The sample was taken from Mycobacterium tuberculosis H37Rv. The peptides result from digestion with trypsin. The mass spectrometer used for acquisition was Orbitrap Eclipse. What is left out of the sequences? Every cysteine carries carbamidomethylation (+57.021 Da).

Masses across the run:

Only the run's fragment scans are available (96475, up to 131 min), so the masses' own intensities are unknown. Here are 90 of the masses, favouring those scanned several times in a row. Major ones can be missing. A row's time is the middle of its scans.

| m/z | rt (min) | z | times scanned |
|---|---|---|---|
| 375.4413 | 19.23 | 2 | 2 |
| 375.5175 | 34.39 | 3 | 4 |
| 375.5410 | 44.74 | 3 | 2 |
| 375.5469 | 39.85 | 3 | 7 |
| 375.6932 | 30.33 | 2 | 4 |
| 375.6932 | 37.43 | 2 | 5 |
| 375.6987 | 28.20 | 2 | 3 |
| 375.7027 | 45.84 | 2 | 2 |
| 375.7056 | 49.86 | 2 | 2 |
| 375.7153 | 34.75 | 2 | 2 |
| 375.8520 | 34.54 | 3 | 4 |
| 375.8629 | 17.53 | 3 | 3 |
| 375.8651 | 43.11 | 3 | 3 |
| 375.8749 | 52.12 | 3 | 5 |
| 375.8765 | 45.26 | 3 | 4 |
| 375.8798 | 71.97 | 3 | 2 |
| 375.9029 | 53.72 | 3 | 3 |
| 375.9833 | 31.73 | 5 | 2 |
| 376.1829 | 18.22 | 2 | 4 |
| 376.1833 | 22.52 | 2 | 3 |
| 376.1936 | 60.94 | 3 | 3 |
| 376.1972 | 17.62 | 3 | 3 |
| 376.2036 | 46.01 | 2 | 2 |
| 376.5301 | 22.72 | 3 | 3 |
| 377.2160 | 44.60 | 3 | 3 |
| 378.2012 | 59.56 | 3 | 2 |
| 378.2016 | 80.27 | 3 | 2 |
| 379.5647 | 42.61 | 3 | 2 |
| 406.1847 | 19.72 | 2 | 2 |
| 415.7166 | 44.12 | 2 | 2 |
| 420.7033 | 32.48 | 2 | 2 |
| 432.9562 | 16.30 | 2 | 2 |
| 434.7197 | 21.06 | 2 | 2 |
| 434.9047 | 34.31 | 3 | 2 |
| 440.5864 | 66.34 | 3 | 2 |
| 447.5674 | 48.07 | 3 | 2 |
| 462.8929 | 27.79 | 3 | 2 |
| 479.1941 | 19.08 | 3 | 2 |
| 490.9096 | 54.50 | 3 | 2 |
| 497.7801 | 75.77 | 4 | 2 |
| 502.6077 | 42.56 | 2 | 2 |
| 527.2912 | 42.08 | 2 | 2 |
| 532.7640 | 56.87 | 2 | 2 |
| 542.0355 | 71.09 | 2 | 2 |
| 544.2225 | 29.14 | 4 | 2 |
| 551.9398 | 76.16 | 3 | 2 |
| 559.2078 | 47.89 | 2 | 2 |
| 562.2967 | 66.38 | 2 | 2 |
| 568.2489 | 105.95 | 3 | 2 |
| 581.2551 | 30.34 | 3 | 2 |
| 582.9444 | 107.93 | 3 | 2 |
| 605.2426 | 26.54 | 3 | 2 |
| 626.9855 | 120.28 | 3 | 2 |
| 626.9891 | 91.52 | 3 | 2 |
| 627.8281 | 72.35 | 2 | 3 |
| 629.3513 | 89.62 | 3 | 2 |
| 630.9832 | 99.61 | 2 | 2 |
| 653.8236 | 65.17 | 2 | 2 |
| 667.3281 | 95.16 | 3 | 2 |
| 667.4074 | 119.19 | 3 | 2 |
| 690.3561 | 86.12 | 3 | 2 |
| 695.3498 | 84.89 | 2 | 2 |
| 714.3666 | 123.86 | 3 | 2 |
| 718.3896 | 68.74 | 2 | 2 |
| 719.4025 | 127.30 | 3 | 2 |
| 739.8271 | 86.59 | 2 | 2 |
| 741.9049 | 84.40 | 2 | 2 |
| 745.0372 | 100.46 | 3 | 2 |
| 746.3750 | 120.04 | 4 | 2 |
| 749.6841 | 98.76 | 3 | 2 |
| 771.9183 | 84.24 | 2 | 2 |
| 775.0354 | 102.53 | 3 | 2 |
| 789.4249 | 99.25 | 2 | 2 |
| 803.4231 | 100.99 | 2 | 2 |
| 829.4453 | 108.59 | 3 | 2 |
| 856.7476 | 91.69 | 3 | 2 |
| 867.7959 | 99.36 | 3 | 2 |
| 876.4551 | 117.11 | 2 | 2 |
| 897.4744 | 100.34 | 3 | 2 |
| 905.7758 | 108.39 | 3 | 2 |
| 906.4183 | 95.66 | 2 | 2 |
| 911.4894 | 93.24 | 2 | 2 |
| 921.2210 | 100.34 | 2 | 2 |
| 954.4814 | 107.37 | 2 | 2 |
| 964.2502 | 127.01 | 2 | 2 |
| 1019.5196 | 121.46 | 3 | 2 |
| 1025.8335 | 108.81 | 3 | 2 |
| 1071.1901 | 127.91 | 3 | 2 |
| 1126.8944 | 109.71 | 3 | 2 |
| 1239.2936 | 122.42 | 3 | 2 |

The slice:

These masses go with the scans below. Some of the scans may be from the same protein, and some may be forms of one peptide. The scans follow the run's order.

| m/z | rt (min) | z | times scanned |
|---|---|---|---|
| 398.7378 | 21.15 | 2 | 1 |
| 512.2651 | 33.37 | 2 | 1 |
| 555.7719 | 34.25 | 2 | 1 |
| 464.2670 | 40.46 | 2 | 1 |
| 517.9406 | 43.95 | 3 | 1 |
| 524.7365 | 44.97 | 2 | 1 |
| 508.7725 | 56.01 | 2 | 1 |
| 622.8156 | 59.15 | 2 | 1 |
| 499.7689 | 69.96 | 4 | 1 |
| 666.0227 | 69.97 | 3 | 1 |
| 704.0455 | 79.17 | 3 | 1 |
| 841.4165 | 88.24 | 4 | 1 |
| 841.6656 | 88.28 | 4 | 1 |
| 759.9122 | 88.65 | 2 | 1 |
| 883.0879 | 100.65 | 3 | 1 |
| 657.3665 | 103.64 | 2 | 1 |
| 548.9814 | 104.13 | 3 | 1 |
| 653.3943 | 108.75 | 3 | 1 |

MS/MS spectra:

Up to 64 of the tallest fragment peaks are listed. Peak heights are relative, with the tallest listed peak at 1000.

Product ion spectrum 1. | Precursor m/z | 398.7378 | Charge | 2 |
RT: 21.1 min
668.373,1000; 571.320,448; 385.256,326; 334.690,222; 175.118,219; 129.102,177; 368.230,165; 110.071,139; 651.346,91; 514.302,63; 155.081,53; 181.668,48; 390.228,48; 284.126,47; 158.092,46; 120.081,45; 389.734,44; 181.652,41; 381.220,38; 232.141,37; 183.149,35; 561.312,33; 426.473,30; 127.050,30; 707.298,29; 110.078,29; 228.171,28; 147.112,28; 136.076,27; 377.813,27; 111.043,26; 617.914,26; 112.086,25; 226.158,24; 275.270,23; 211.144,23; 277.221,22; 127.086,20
Matches:
1. KPGEPLR - 99%
Assigned peaks:
m/z 175.118: y1
m/z 385.256: y3
m/z 514.302: y4
m/z 571.320: y5
m/z 668.373: y6
m/z 334.690: y6++
m/z 226.158: b2
m/z 158.092: y1-NH3
m/z 368.230: y3-NH3
m/z 651.346: y6-NH3
m/z 389.734: precursor-H2O++
m/z 390.228: precursor-NH3++
m/z 127.086: int. PG-CO
m/z 155.081: int. PG
m/z 183.149: int. PL-CO
m/z 211.144: int. PL
m/z 284.126: int. PGE
m/z 112.086: immonium R-NH3

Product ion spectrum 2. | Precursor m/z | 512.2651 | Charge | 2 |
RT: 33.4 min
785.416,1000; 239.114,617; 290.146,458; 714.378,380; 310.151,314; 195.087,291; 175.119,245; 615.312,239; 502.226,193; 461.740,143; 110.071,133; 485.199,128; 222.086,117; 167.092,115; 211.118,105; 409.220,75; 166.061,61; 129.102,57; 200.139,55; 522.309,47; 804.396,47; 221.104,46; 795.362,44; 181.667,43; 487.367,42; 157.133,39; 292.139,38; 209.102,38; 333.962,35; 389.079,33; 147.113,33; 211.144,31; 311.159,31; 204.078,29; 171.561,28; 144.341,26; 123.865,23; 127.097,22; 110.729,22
Matches:
1. THAVLPDDR - 99%
Assigned peaks:
m/z 175.119: y1
m/z 290.146: y2
m/z 502.226: y4
m/z 615.312: y5
m/z 714.378: y6
m/z 785.416: y7
m/z 461.740: y8++
m/z 239.114: b2
m/z 310.151: b3
m/z 409.220: b4
m/z 522.309: b5
m/z 485.199: y4-NH3
m/z 221.104: b2-H2O
m/z 292.139: b3-H2O
m/z 211.118: a2
m/z 209.102: int. HA
m/z 211.144: int. LP
m/z 110.071: immonium H

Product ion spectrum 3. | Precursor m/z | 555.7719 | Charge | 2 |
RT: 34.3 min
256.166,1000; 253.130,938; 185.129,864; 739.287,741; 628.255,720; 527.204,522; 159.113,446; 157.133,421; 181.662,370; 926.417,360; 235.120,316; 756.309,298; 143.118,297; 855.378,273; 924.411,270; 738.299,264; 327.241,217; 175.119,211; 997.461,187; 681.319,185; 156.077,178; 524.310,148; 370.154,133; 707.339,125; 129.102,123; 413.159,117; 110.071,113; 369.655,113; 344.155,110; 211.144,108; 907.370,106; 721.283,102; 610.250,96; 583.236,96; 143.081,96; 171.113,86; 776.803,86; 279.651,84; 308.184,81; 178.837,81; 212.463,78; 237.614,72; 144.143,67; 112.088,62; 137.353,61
Matches:
1. IAAVQTGGCPH - 99%
Assigned peaks:
m/z 156.077: y1
m/z 253.130: y2
m/z 413.159: y3
m/z 527.204: y5
m/z 628.255: y6
m/z 756.309: y7
m/z 855.378: y8
m/z 926.417: y9
m/z 997.461: y10
m/z 185.129: b2
m/z 256.166: b3
m/z 235.120: y2-H2O
m/z 738.299: y7-H2O
m/z 739.287: y7-NH3
m/z 369.655: y7-H2O++
m/z 157.133: a2
m/z 143.081: int. AA
m/z 143.118: int. AV-CO
m/z 171.113: int. AV
m/z 344.155: int. QTGG
m/z 110.071: immonium H

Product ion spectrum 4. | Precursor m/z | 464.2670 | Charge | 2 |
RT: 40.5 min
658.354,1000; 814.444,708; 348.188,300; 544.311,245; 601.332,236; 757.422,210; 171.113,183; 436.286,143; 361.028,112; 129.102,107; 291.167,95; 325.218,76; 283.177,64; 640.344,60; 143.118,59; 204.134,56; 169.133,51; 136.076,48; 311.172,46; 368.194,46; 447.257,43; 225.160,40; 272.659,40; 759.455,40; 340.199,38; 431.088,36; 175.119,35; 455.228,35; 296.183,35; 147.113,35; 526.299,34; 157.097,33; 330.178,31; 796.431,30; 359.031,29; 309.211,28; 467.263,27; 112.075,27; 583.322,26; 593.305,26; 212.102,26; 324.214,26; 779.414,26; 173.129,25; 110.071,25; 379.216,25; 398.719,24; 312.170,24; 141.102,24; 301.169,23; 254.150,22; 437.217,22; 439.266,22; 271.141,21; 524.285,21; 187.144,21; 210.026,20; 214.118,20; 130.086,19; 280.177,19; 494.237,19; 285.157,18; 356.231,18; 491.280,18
Matches:
1. IGVGGPVGSGK - 99%
Assigned peaks:
m/z 147.113: y1
m/z 204.134: y2
m/z 291.167: y3
m/z 348.188: y4
m/z 447.257: y5
m/z 544.311: y6
m/z 272.659: y6++
m/z 601.332: y7
m/z 301.169: y7++
m/z 658.354: y8
m/z 757.422: y9
m/z 379.216: y9++
m/z 814.444: y10
m/z 171.113: b2
m/z 129.102: y1-H2O
m/z 130.086: y1-NH3
m/z 330.178: y4-H2O
m/z 526.299: y6-H2O
m/z 583.322: y7-H2O
m/z 640.344: y8-H2O
m/z 796.431: y10-H2O
m/z 398.719: y10-H2O++
m/z 143.118: a2
m/z 157.097: int. GV
m/z 212.102: int. GGP
m/z 214.118: int. GVG
m/z 254.150: int. GPV
m/z 271.141: int. GVGG
m/z 311.172: int. VGGP

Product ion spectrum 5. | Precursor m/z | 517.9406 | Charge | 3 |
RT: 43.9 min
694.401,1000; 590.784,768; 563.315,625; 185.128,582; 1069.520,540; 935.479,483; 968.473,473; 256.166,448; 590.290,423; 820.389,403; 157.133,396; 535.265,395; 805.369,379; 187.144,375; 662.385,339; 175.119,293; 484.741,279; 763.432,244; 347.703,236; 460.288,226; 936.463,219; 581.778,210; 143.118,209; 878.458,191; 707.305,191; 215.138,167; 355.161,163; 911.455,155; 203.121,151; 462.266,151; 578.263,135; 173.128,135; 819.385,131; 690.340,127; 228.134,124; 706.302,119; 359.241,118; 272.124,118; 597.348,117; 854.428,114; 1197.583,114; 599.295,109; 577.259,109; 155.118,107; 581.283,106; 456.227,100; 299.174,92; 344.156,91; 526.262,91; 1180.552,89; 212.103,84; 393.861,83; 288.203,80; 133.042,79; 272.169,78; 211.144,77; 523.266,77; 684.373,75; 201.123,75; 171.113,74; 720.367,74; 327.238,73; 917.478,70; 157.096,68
Against scan 3, the neutral mass is about 441.27 Da heavier. The peaks in common include scan 3's b2 and b3. Moved by the same mass: that scan's y1 to 597.348 (y5 here), y2 to 694.401 (y6 here), y3 to 854.428 (y7 here), y5 to 968.473 (y9 here), y6 to 1069.520 (y10 here).
Matches:
1. IAAVQTGGCPHTAIR - 99%
Assigned peaks:
m/z 175.119: y1
m/z 288.203: y2
m/z 359.241: y3
m/z 460.288: y4
m/z 597.348: y5
m/z 299.174: y5++
m/z 694.401: y6
m/z 347.703: y6++
m/z 854.428: y7
m/z 911.455: y8
m/z 456.227: y8++
m/z 968.473: y9
m/z 484.741: y9++
m/z 1069.520: y10
m/z 535.265: y10++
m/z 1197.583: y11
m/z 599.295: y11++
m/z 185.128: b2
m/z 256.166: b3
m/z 526.262: y10-H2O++
m/z 1180.552: y11-NH3
m/z 590.290: y11-H2O++
m/z 590.784: y11-NH3++
m/z 157.133: a2
m/z 143.118: int. AV-CO
m/z 171.113: int. AV
m/z 228.134: int. VQ
m/z 344.156: int. QTGG
m/z 133.042: immonium C(cam)
Looks chimeric with: VGDTVTSLSR/2 at m/z 517.78, with b2 157.096, b3 272.124, y4 462.266, y5 563.315, y6 662.385, y7 763.432, y8 878.458, y9 935.479

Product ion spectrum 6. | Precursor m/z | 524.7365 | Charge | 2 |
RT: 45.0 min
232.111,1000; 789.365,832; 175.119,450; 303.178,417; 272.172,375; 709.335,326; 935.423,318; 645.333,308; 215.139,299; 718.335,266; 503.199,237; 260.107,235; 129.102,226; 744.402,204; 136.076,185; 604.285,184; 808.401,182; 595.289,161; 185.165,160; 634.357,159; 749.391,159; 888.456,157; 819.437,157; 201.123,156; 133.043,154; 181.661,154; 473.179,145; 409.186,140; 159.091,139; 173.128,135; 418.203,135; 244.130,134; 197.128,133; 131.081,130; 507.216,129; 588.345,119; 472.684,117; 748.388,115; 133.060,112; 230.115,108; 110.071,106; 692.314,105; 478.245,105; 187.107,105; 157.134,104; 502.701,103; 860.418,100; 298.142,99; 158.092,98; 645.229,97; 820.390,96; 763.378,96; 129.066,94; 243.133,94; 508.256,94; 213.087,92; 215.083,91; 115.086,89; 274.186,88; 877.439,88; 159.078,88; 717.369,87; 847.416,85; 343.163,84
Matches:
1. CVANWDGAR - 99%
Assigned peaks:
m/z 175.119: y1
m/z 303.178: y3
m/z 418.203: y4
m/z 604.285: y5
m/z 789.365: y7
m/z 260.107: b2
m/z 158.092: y1-NH3
m/z 133.043: a1
m/z 232.111: a2
m/z 473.179: int. NWDG
m/z 159.091: immonium W

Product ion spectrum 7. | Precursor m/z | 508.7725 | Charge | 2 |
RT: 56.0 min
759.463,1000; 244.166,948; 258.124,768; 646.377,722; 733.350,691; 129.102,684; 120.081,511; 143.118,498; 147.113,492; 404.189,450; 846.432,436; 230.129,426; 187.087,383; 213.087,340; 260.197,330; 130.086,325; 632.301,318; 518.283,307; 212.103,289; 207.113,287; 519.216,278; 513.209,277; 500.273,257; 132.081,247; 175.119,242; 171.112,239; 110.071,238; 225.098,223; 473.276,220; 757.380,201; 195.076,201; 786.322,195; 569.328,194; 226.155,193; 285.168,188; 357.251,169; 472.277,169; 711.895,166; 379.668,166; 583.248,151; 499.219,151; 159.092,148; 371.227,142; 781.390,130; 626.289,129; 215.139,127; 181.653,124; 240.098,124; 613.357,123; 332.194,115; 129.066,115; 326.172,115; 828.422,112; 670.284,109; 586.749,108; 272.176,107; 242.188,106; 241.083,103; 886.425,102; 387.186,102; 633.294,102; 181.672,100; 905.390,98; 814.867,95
Matches:
1. AVLTLDGGDR - 99%
Assigned peaks:
m/z 175.119: y1
m/z 404.189: y4
m/z 519.216: y5
m/z 632.301: y6
m/z 733.350: y7
m/z 846.432: y8
m/z 171.112: b2
m/z 613.357: b6
m/z 828.422: y8-H2O
m/z 143.118: a2

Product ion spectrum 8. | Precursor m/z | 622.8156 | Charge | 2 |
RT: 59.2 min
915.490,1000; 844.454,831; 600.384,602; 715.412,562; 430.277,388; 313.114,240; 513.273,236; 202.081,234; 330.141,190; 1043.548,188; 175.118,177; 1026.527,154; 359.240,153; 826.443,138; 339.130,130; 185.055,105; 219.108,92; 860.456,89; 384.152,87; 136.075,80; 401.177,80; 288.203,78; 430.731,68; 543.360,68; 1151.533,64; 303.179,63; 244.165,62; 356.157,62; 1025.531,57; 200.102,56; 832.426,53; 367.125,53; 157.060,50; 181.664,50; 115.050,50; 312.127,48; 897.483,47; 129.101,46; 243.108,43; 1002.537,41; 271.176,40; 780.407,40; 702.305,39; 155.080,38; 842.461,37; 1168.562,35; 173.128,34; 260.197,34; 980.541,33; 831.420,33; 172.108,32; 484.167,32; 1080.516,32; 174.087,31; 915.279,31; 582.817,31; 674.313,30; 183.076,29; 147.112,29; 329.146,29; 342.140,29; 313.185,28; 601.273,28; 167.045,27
Matches:
1. NPGSASTSSPALR - 45%
2. other - 55%
Assigned peaks:
m/z 175.118: y1
m/z 288.203: y2
m/z 359.240: y3
m/z 356.157: b4
m/z 702.305: b8
m/z 271.176: y2-NH3
m/z 339.130: b4-NH3
m/z 674.313: a8

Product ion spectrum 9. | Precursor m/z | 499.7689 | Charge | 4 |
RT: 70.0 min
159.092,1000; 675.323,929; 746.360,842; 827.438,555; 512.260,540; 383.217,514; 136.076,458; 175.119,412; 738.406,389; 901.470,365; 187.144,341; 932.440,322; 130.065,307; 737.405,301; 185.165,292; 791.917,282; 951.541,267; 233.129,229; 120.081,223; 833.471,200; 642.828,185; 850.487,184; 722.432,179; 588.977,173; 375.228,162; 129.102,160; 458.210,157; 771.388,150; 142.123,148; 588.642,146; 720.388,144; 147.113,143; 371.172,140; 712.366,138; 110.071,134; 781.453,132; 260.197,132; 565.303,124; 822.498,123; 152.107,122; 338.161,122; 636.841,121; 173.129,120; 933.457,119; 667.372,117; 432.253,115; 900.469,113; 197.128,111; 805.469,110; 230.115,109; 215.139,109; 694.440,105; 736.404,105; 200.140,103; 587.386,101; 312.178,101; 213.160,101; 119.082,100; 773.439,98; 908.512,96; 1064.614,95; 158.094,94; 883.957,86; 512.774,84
Matches:
1. LTQAGVRPAGIWAYEAHR - 99%
Assigned peaks:
m/z 175.119: y1
m/z 312.178: y2
m/z 383.217: y3
m/z 512.260: y4
m/z 675.323: y5
m/z 338.161: y5++
m/z 746.360: y6
m/z 932.440: y7
m/z 791.917: y14++
m/z 827.438: y15++
m/z 215.139: b2
m/z 951.541: b10
m/z 158.094: y1-NH3
m/z 458.210: y7-NH3++
m/z 197.128: b2-H2O
m/z 805.469: b8-H2O
m/z 187.144: a2
m/z 230.115: int. TQ
m/z 110.071: immonium H
m/z 136.076: immonium Y
m/z 159.092: immonium W

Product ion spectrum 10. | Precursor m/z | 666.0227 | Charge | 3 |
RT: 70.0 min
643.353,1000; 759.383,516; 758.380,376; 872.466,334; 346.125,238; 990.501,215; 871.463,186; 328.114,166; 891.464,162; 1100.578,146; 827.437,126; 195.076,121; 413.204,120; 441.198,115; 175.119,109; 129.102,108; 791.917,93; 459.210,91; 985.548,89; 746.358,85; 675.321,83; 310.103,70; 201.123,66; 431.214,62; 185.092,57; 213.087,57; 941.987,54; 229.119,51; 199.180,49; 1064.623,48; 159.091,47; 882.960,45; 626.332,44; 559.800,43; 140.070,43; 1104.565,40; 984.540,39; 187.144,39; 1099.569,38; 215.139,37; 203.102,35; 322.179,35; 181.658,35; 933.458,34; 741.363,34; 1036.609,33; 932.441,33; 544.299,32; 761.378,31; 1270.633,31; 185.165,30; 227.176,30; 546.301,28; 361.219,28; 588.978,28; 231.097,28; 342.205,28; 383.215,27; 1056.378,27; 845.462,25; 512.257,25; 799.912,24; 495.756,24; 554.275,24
The same neutral mass as scan 9, at another charge and at about the same time. Shared peaks include scan 9's y1, y3, y4, y5, y6, y7, y14++ and y15++.
Matches:
1. LTQAGVRPAGIWAYEAHR - 99%
Assigned peaks:
m/z 175.119: y1
m/z 383.215: y3
m/z 512.257: y4
m/z 675.321: y5
m/z 746.358: y6
m/z 932.441: y7
m/z 1270.633: y11
m/z 791.917: y14++
m/z 827.437: y15++
m/z 891.464: y16++
m/z 941.987: y17++
m/z 215.139: b2
m/z 1064.623: b11
m/z 187.144: a2
m/z 159.091: immonium W
Looks chimeric with: ETDLLDPANSVR/2 at m/z 665.34, with b2 231.097, b3 346.125, y3 361.219, b4 459.210, y5 546.301, y6 643.353, y7 758.380, y8 871.463, y10 1099.569

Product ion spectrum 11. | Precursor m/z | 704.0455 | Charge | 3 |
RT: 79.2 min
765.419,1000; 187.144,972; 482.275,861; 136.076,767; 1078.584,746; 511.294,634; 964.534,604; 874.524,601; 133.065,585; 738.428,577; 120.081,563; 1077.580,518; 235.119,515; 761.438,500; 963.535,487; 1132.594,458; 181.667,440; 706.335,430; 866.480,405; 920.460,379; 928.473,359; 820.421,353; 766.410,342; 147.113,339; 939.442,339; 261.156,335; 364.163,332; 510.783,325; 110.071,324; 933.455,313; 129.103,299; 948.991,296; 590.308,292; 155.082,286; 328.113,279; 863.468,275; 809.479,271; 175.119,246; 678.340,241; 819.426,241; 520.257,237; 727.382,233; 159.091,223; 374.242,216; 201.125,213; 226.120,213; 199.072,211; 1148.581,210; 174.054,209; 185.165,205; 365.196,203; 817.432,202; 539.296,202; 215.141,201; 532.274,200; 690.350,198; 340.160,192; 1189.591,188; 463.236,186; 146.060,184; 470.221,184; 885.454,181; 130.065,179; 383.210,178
Matches:
1. TIPHEVGWIGGPGAGAVHLNK - 99%
Assigned peaks:
m/z 147.113: y1
m/z 261.156: y2
m/z 374.242: y3
m/z 511.294: y4
m/z 738.428: y7
m/z 866.480: y9
m/z 963.535: y10
m/z 482.275: y10++
m/z 510.783: y11++
m/z 1077.580: y12
m/z 539.296: y12++
m/z 215.141: b2
m/z 920.460: b8
m/z 129.103: y1-H2O
m/z 187.144: a2
m/z 226.120: int. PGA
m/z 364.163: int. PHE
m/z 365.196: int. HLN
m/z 706.335: int. PHEVGW
m/z 110.071: immonium H
m/z 159.091: immonium W

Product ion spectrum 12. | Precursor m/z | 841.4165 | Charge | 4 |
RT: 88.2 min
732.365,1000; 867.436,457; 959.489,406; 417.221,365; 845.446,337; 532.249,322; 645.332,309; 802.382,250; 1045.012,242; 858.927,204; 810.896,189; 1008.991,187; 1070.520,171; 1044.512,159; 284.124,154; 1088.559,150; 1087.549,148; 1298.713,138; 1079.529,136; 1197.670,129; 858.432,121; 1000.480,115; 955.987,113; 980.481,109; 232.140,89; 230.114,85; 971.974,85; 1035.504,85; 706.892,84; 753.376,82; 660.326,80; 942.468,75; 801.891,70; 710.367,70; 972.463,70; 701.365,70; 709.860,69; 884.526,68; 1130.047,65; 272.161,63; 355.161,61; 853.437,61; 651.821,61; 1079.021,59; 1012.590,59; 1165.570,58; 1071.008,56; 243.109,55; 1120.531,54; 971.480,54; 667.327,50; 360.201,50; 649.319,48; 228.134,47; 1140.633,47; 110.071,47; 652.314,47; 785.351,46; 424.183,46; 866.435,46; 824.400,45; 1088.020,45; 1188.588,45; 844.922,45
Matches:
1. QTWLHSISTQHVSDLPEGASTQNLSLDGQGR - 99%
Assigned peaks:
m/z 232.140: y2
m/z 360.201: y3
m/z 417.221: y4
m/z 532.249: y5
m/z 645.332: y6
m/z 732.365: y7
m/z 845.446: y8
m/z 959.489: y9
m/z 1087.549: y10
m/z 1188.588: y11
m/z 230.114: b2
m/z 753.376: b6
m/z 660.326: b11++
m/z 709.860: b12++
m/z 810.896: b14++
m/z 867.436: b15++
m/z 980.481: b17++
m/z 1008.991: b18++
m/z 1044.512: b19++
m/z 1088.020: b20++
m/z 942.468: y9-NH3
m/z 1070.520: y10-NH3
m/z 649.319: b5-NH3
m/z 1165.570: b10-NH3
m/z 651.821: b11-NH3++
m/z 801.891: b14-H2O++
m/z 802.382: b14-NH3++
m/z 858.432: b15-H2O++
m/z 858.927: b15-NH3++
m/z 971.480: b17-H2O++
m/z 971.974: b17-NH3++
m/z 1000.480: b18-NH3++
m/z 1035.504: b19-H2O++
m/z 1079.021: b20-H2O++
m/z 1130.047: b21-NH3++
m/z 228.134: int. NL
m/z 243.109: int. QN
m/z 284.124: int. PEG
m/z 355.161: int. PEGA
m/z 110.071: immonium H
m/z 710.367: b12++ isotope
m/z 1045.012: b19++ isotope
m/z 1079.529: b20-H2O++ isotope
m/z 1088.559: y10 isotope
Looks chimeric with: TAVITGGAQGLGLAIGQR/2 at m/z 841.98, with b3 272.161, y9 884.526, y10 1012.590, y13 1197.670, y14 1298.713

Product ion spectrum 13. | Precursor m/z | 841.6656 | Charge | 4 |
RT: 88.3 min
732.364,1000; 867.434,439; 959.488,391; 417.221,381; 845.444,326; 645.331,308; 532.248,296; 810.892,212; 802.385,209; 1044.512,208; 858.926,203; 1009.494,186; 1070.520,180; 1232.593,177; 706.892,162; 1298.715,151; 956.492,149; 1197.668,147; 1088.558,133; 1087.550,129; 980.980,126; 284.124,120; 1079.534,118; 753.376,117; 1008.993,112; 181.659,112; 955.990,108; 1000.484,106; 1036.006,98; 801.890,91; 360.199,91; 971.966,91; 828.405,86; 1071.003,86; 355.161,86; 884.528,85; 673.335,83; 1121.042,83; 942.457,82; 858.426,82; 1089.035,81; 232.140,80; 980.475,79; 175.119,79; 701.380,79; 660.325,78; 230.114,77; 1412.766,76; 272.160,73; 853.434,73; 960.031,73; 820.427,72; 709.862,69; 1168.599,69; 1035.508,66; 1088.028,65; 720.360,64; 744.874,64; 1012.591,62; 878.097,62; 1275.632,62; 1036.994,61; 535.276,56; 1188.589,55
Matches:
1. QTWLHSISTQHVSDLPEGASTQNLSLDGQGR picked at isotope +1 - 99%
Assigned peaks:
m/z 175.119: y1
m/z 232.140: y2
m/z 360.199: y3
m/z 417.221: y4
m/z 532.248: y5
m/z 645.331: y6
m/z 732.364: y7
m/z 845.444: y8
m/z 959.488: y9
m/z 1087.550: y10
m/z 1188.589: y11
m/z 1275.632: y12
m/z 230.114: b2
m/z 660.325: b11++
m/z 709.862: b12++
m/z 810.892: b14++
m/z 867.434: b15++
m/z 980.475: b17++
m/z 1008.993: b18++
m/z 1044.512: b19++
m/z 1088.028: b20++
m/z 942.457: y9-NH3
m/z 1070.520: y10-NH3
m/z 535.276: y10-H2O++
m/z 801.890: b14-H2O++
m/z 802.385: b14-NH3++
m/z 858.426: b15-H2O++
m/z 858.926: b15-NH3++
m/z 971.966: b17-NH3++
m/z 1000.484: b18-NH3++
m/z 1035.508: b19-H2O++
m/z 1036.006: b19-NH3++
m/z 284.124: int. PEG
m/z 355.161: int. PEGA
m/z 980.980: b17++ isotope
m/z 1009.494: b18++ isotope
m/z 1088.558: y10 isotope

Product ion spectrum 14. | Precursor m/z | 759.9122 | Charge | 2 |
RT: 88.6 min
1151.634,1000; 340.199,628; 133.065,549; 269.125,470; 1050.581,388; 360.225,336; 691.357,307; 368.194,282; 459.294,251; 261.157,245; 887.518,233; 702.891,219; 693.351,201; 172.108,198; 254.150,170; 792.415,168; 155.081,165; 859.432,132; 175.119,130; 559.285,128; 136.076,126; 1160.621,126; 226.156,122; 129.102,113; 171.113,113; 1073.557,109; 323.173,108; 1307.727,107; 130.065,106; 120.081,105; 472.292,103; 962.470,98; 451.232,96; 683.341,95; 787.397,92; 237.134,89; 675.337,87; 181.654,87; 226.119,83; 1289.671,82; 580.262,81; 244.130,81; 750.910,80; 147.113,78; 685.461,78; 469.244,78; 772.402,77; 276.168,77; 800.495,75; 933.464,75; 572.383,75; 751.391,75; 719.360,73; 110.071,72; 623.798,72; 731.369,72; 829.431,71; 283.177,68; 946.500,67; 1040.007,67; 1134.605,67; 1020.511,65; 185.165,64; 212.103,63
Matches:
1. GGPGVTYSDLLVVNK - 99%
Assigned peaks:
m/z 147.113: y1
m/z 261.157: y2
m/z 360.225: y3
m/z 459.294: y4
m/z 572.383: y5
m/z 685.461: y6
m/z 800.495: y7
m/z 887.518: y8
m/z 1050.581: y9
m/z 1151.634: y10
m/z 1307.727: y12
m/z 702.891: y13++
m/z 212.103: b3
m/z 269.125: b4
m/z 368.194: b5
m/z 469.244: b6
m/z 129.102: y1-H2O
m/z 244.130: y2-NH3
m/z 1134.605: y10-NH3
m/z 451.232: b6-H2O
m/z 340.199: a5
m/z 750.910: precursor-H2O++
m/z 155.081: int. GP
m/z 254.150: int. PGV
m/z 136.076: immonium Y

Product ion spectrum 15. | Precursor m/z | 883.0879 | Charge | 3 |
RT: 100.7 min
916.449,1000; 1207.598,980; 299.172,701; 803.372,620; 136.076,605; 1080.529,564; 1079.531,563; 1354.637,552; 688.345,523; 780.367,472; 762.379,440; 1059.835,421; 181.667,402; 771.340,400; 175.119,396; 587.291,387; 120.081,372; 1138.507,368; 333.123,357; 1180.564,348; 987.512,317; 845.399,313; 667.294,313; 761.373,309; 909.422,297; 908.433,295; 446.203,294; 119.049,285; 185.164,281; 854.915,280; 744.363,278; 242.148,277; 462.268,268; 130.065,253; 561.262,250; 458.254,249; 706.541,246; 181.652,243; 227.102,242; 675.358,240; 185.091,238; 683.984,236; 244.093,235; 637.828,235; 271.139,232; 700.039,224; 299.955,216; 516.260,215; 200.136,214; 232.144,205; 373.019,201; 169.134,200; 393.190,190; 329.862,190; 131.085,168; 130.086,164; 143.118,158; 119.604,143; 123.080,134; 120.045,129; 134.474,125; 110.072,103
Matches:
1. VEDHWIQTELGGTTYLDTEPWR picked at isotope +1 - 99%
Assigned peaks:
m/z 175.119: y1
m/z 458.254: y3
m/z 587.291: y4
m/z 688.345: y5
m/z 803.372: y6
m/z 916.449: y7
m/z 1079.531: y8
m/z 1180.564: y9
m/z 667.294: b5
m/z 780.367: b6
m/z 908.433: b7
m/z 1138.507: b9
m/z 393.190: y6-H2O++
m/z 446.203: b7-NH3++
m/z 110.072: immonium H
m/z 136.076: immonium Y
m/z 1080.529: y8 isotope

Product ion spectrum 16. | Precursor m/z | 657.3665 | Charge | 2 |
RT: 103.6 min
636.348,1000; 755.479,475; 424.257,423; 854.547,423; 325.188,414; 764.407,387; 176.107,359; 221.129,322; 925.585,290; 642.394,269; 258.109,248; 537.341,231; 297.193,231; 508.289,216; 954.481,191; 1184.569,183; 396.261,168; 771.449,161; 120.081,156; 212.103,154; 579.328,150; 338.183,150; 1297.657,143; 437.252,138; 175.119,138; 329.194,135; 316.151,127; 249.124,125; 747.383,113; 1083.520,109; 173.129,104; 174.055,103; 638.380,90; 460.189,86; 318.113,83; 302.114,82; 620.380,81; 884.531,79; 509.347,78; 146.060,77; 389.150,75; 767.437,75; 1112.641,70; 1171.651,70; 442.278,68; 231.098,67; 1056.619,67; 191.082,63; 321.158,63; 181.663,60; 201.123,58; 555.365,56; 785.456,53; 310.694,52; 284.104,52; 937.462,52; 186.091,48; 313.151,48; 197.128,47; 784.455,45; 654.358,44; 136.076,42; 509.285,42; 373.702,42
Matches:
1. AADMAVLSLLGPR - 99%
Assigned peaks:
m/z 175.119: y1
m/z 329.194: y3
m/z 442.278: y4
m/z 555.365: y5
m/z 642.394: y6
m/z 755.479: y7
m/z 854.547: y8
m/z 925.585: y9
m/z 1056.619: y10
m/z 1171.651: y11
m/z 258.109: b3
m/z 389.150: b4
m/z 460.189: b5
m/z 318.113: int. ADM
Looks chimeric with: SIDLINQLAGLR/2 at m/z 656.88, with b2 201.123, b3 316.151, y7 771.449, y8 884.531, y10 1112.641

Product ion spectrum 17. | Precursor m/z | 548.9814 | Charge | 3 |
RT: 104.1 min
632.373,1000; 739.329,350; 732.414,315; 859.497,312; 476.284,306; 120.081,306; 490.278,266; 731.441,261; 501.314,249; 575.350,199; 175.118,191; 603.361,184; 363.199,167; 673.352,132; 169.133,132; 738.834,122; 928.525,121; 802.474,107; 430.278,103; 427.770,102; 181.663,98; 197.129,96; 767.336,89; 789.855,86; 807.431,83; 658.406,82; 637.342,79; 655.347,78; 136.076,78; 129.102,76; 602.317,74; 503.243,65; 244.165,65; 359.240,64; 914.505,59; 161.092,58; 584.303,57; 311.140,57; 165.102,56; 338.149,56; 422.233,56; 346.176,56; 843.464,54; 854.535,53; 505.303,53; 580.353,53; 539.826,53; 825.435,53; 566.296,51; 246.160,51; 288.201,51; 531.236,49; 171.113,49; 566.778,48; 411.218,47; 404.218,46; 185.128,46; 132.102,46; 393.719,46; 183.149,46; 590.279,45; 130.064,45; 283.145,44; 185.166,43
Matches:
1. TSTAAAVALGAVGVLTSR - 99%
Assigned peaks:
m/z 175.118: y1
m/z 363.199: y3
m/z 476.284: y4
m/z 575.350: y5
m/z 632.373: y6
m/z 731.441: y7
m/z 802.474: y8
m/z 859.497: y9
m/z 503.243: b6
m/z 602.317: b7
m/z 673.352: b8
m/z 843.464: b10
m/z 914.505: b11
m/z 346.176: y3-NH3
m/z 584.303: b7-H2O
m/z 655.347: b8-H2O
m/z 825.435: b10-H2O
m/z 161.092: a2
m/z 171.113: int. AV
m/z 185.128: int. AL

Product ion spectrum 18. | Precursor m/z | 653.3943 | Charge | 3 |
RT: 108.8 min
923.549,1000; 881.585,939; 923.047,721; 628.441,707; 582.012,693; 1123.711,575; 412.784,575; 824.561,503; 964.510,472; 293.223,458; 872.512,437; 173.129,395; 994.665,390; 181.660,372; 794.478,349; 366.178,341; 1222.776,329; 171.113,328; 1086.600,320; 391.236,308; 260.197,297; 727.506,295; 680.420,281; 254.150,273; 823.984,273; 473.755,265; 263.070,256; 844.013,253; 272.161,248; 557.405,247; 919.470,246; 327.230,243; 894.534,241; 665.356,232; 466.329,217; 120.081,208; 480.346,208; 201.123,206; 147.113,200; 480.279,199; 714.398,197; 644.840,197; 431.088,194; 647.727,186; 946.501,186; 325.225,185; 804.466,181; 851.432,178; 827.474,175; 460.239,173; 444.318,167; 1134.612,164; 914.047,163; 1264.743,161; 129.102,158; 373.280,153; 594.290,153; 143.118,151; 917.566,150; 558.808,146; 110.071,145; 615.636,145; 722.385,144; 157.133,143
Matches:
1. LGTVVEHVELGPVALALLK - 99%
Assigned peaks:
m/z 147.113: y1
m/z 260.197: y2
m/z 373.280: y3
m/z 444.318: y4
m/z 557.405: y5
m/z 628.441: y6
m/z 727.506: y7
m/z 824.561: y8
m/z 412.784: y8++
m/z 881.585: y9
m/z 994.665: y10
m/z 1123.711: y11
m/z 1222.776: y12
m/z 680.420: y13++
m/z 794.478: y15++
m/z 844.013: y16++
m/z 894.534: y17++
m/z 923.047: y18++
m/z 171.113: b2
m/z 272.161: b3
m/z 964.510: b9
m/z 1134.612: b11
m/z 129.102: y1-H2O
m/z 914.047: y18-H2O++
m/z 254.150: b3-H2O
m/z 946.501: b9-H2O
m/z 473.755: b9-H2O++
m/z 558.808: b11-H2O++
m/z 143.118: a2
m/z 647.727: precursor-NH3+++
m/z 173.129: int. TV-CO
m/z 201.123: int. TV
m/z 366.178: int. VEH
m/z 110.071: immonium H
m/z 923.549: y18++ isotope

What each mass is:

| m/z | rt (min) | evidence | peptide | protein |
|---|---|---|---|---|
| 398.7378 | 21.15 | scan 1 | KPGEPLR | ureG |
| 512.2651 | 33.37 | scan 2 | THAVLPDDR | ureG |
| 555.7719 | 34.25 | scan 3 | IAAVQTGGCPH | ureG |
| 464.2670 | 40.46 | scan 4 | IGVGGPVGSGK | ureG |
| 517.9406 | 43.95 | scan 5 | IAAVQTGGCPHTAIR | ureG |
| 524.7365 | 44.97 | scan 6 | CVANWDGAR | rsmE |
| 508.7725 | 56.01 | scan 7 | AVLTLDGGDR | Conserved protein (I6X9V3) |
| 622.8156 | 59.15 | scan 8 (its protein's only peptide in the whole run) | NPGSASTSSPALR (only a guess) | Uncharacterized protein (A0A916LGB5), if the peptide is right (rests on one peptide) |
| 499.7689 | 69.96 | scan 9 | LTQAGVRPAGIWAYEAHR | Conserved protein (I6X9V3) |
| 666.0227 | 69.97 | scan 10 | LTQAGVRPAGIWAYEAHR | Conserved protein (I6X9V3) |
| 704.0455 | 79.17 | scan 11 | TIPHEVGWIGGPGAGAVHLNK | Conserved protein (I6X9V3) |
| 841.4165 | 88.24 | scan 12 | QTWLHSISTQHVSDLPEGASTQNLSLDGQGR | Conserved protein (I6X9V3) |
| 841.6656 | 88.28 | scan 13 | QTWLHSISTQHVSDLPEGASTQNLSLDGQGR picked at isotope +1 | Conserved protein (I6X9V3) |
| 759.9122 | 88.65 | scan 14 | GGPGVTYSDLLVVNK | ureG |
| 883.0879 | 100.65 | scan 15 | VEDHWIQTELGGTTYLDTEPWR picked at isotope +1 | Conserved protein (I6X9V3) |
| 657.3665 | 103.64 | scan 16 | AADMAVLSLLGPR | Conserved protein (I6X9V3) |
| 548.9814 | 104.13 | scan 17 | TSTAAAVALGAVGVLTSR | rsmE |
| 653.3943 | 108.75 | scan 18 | LGTVVEHVELGPVALALLK | Conserved protein (I6X9V3) |

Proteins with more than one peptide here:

- Scans 1, 2, 3, 4, 5 and 14: 6 peptides of Urease accessory protein UreG (ureG, P9WFE3). These scans cover residues 21-38, 73-96 and 156-170 of its 224 residues.
- Scans 6 and 17: 2 peptides of Ribosomal RNA small subunit methyltransferase E (rsmE, P9WGX1). These scans cover residues 114-122 and 229-246 of its 262 residues.
- Scans 7, 9, 10, 11, 12, 13, 15, 16 and 18: 7 peptides of Conserved protein (Rv0811c, I6X9V3). These scans cover residues 42-104, 125-137, 196-213, 233-253 and 303-321 of its 368 residues.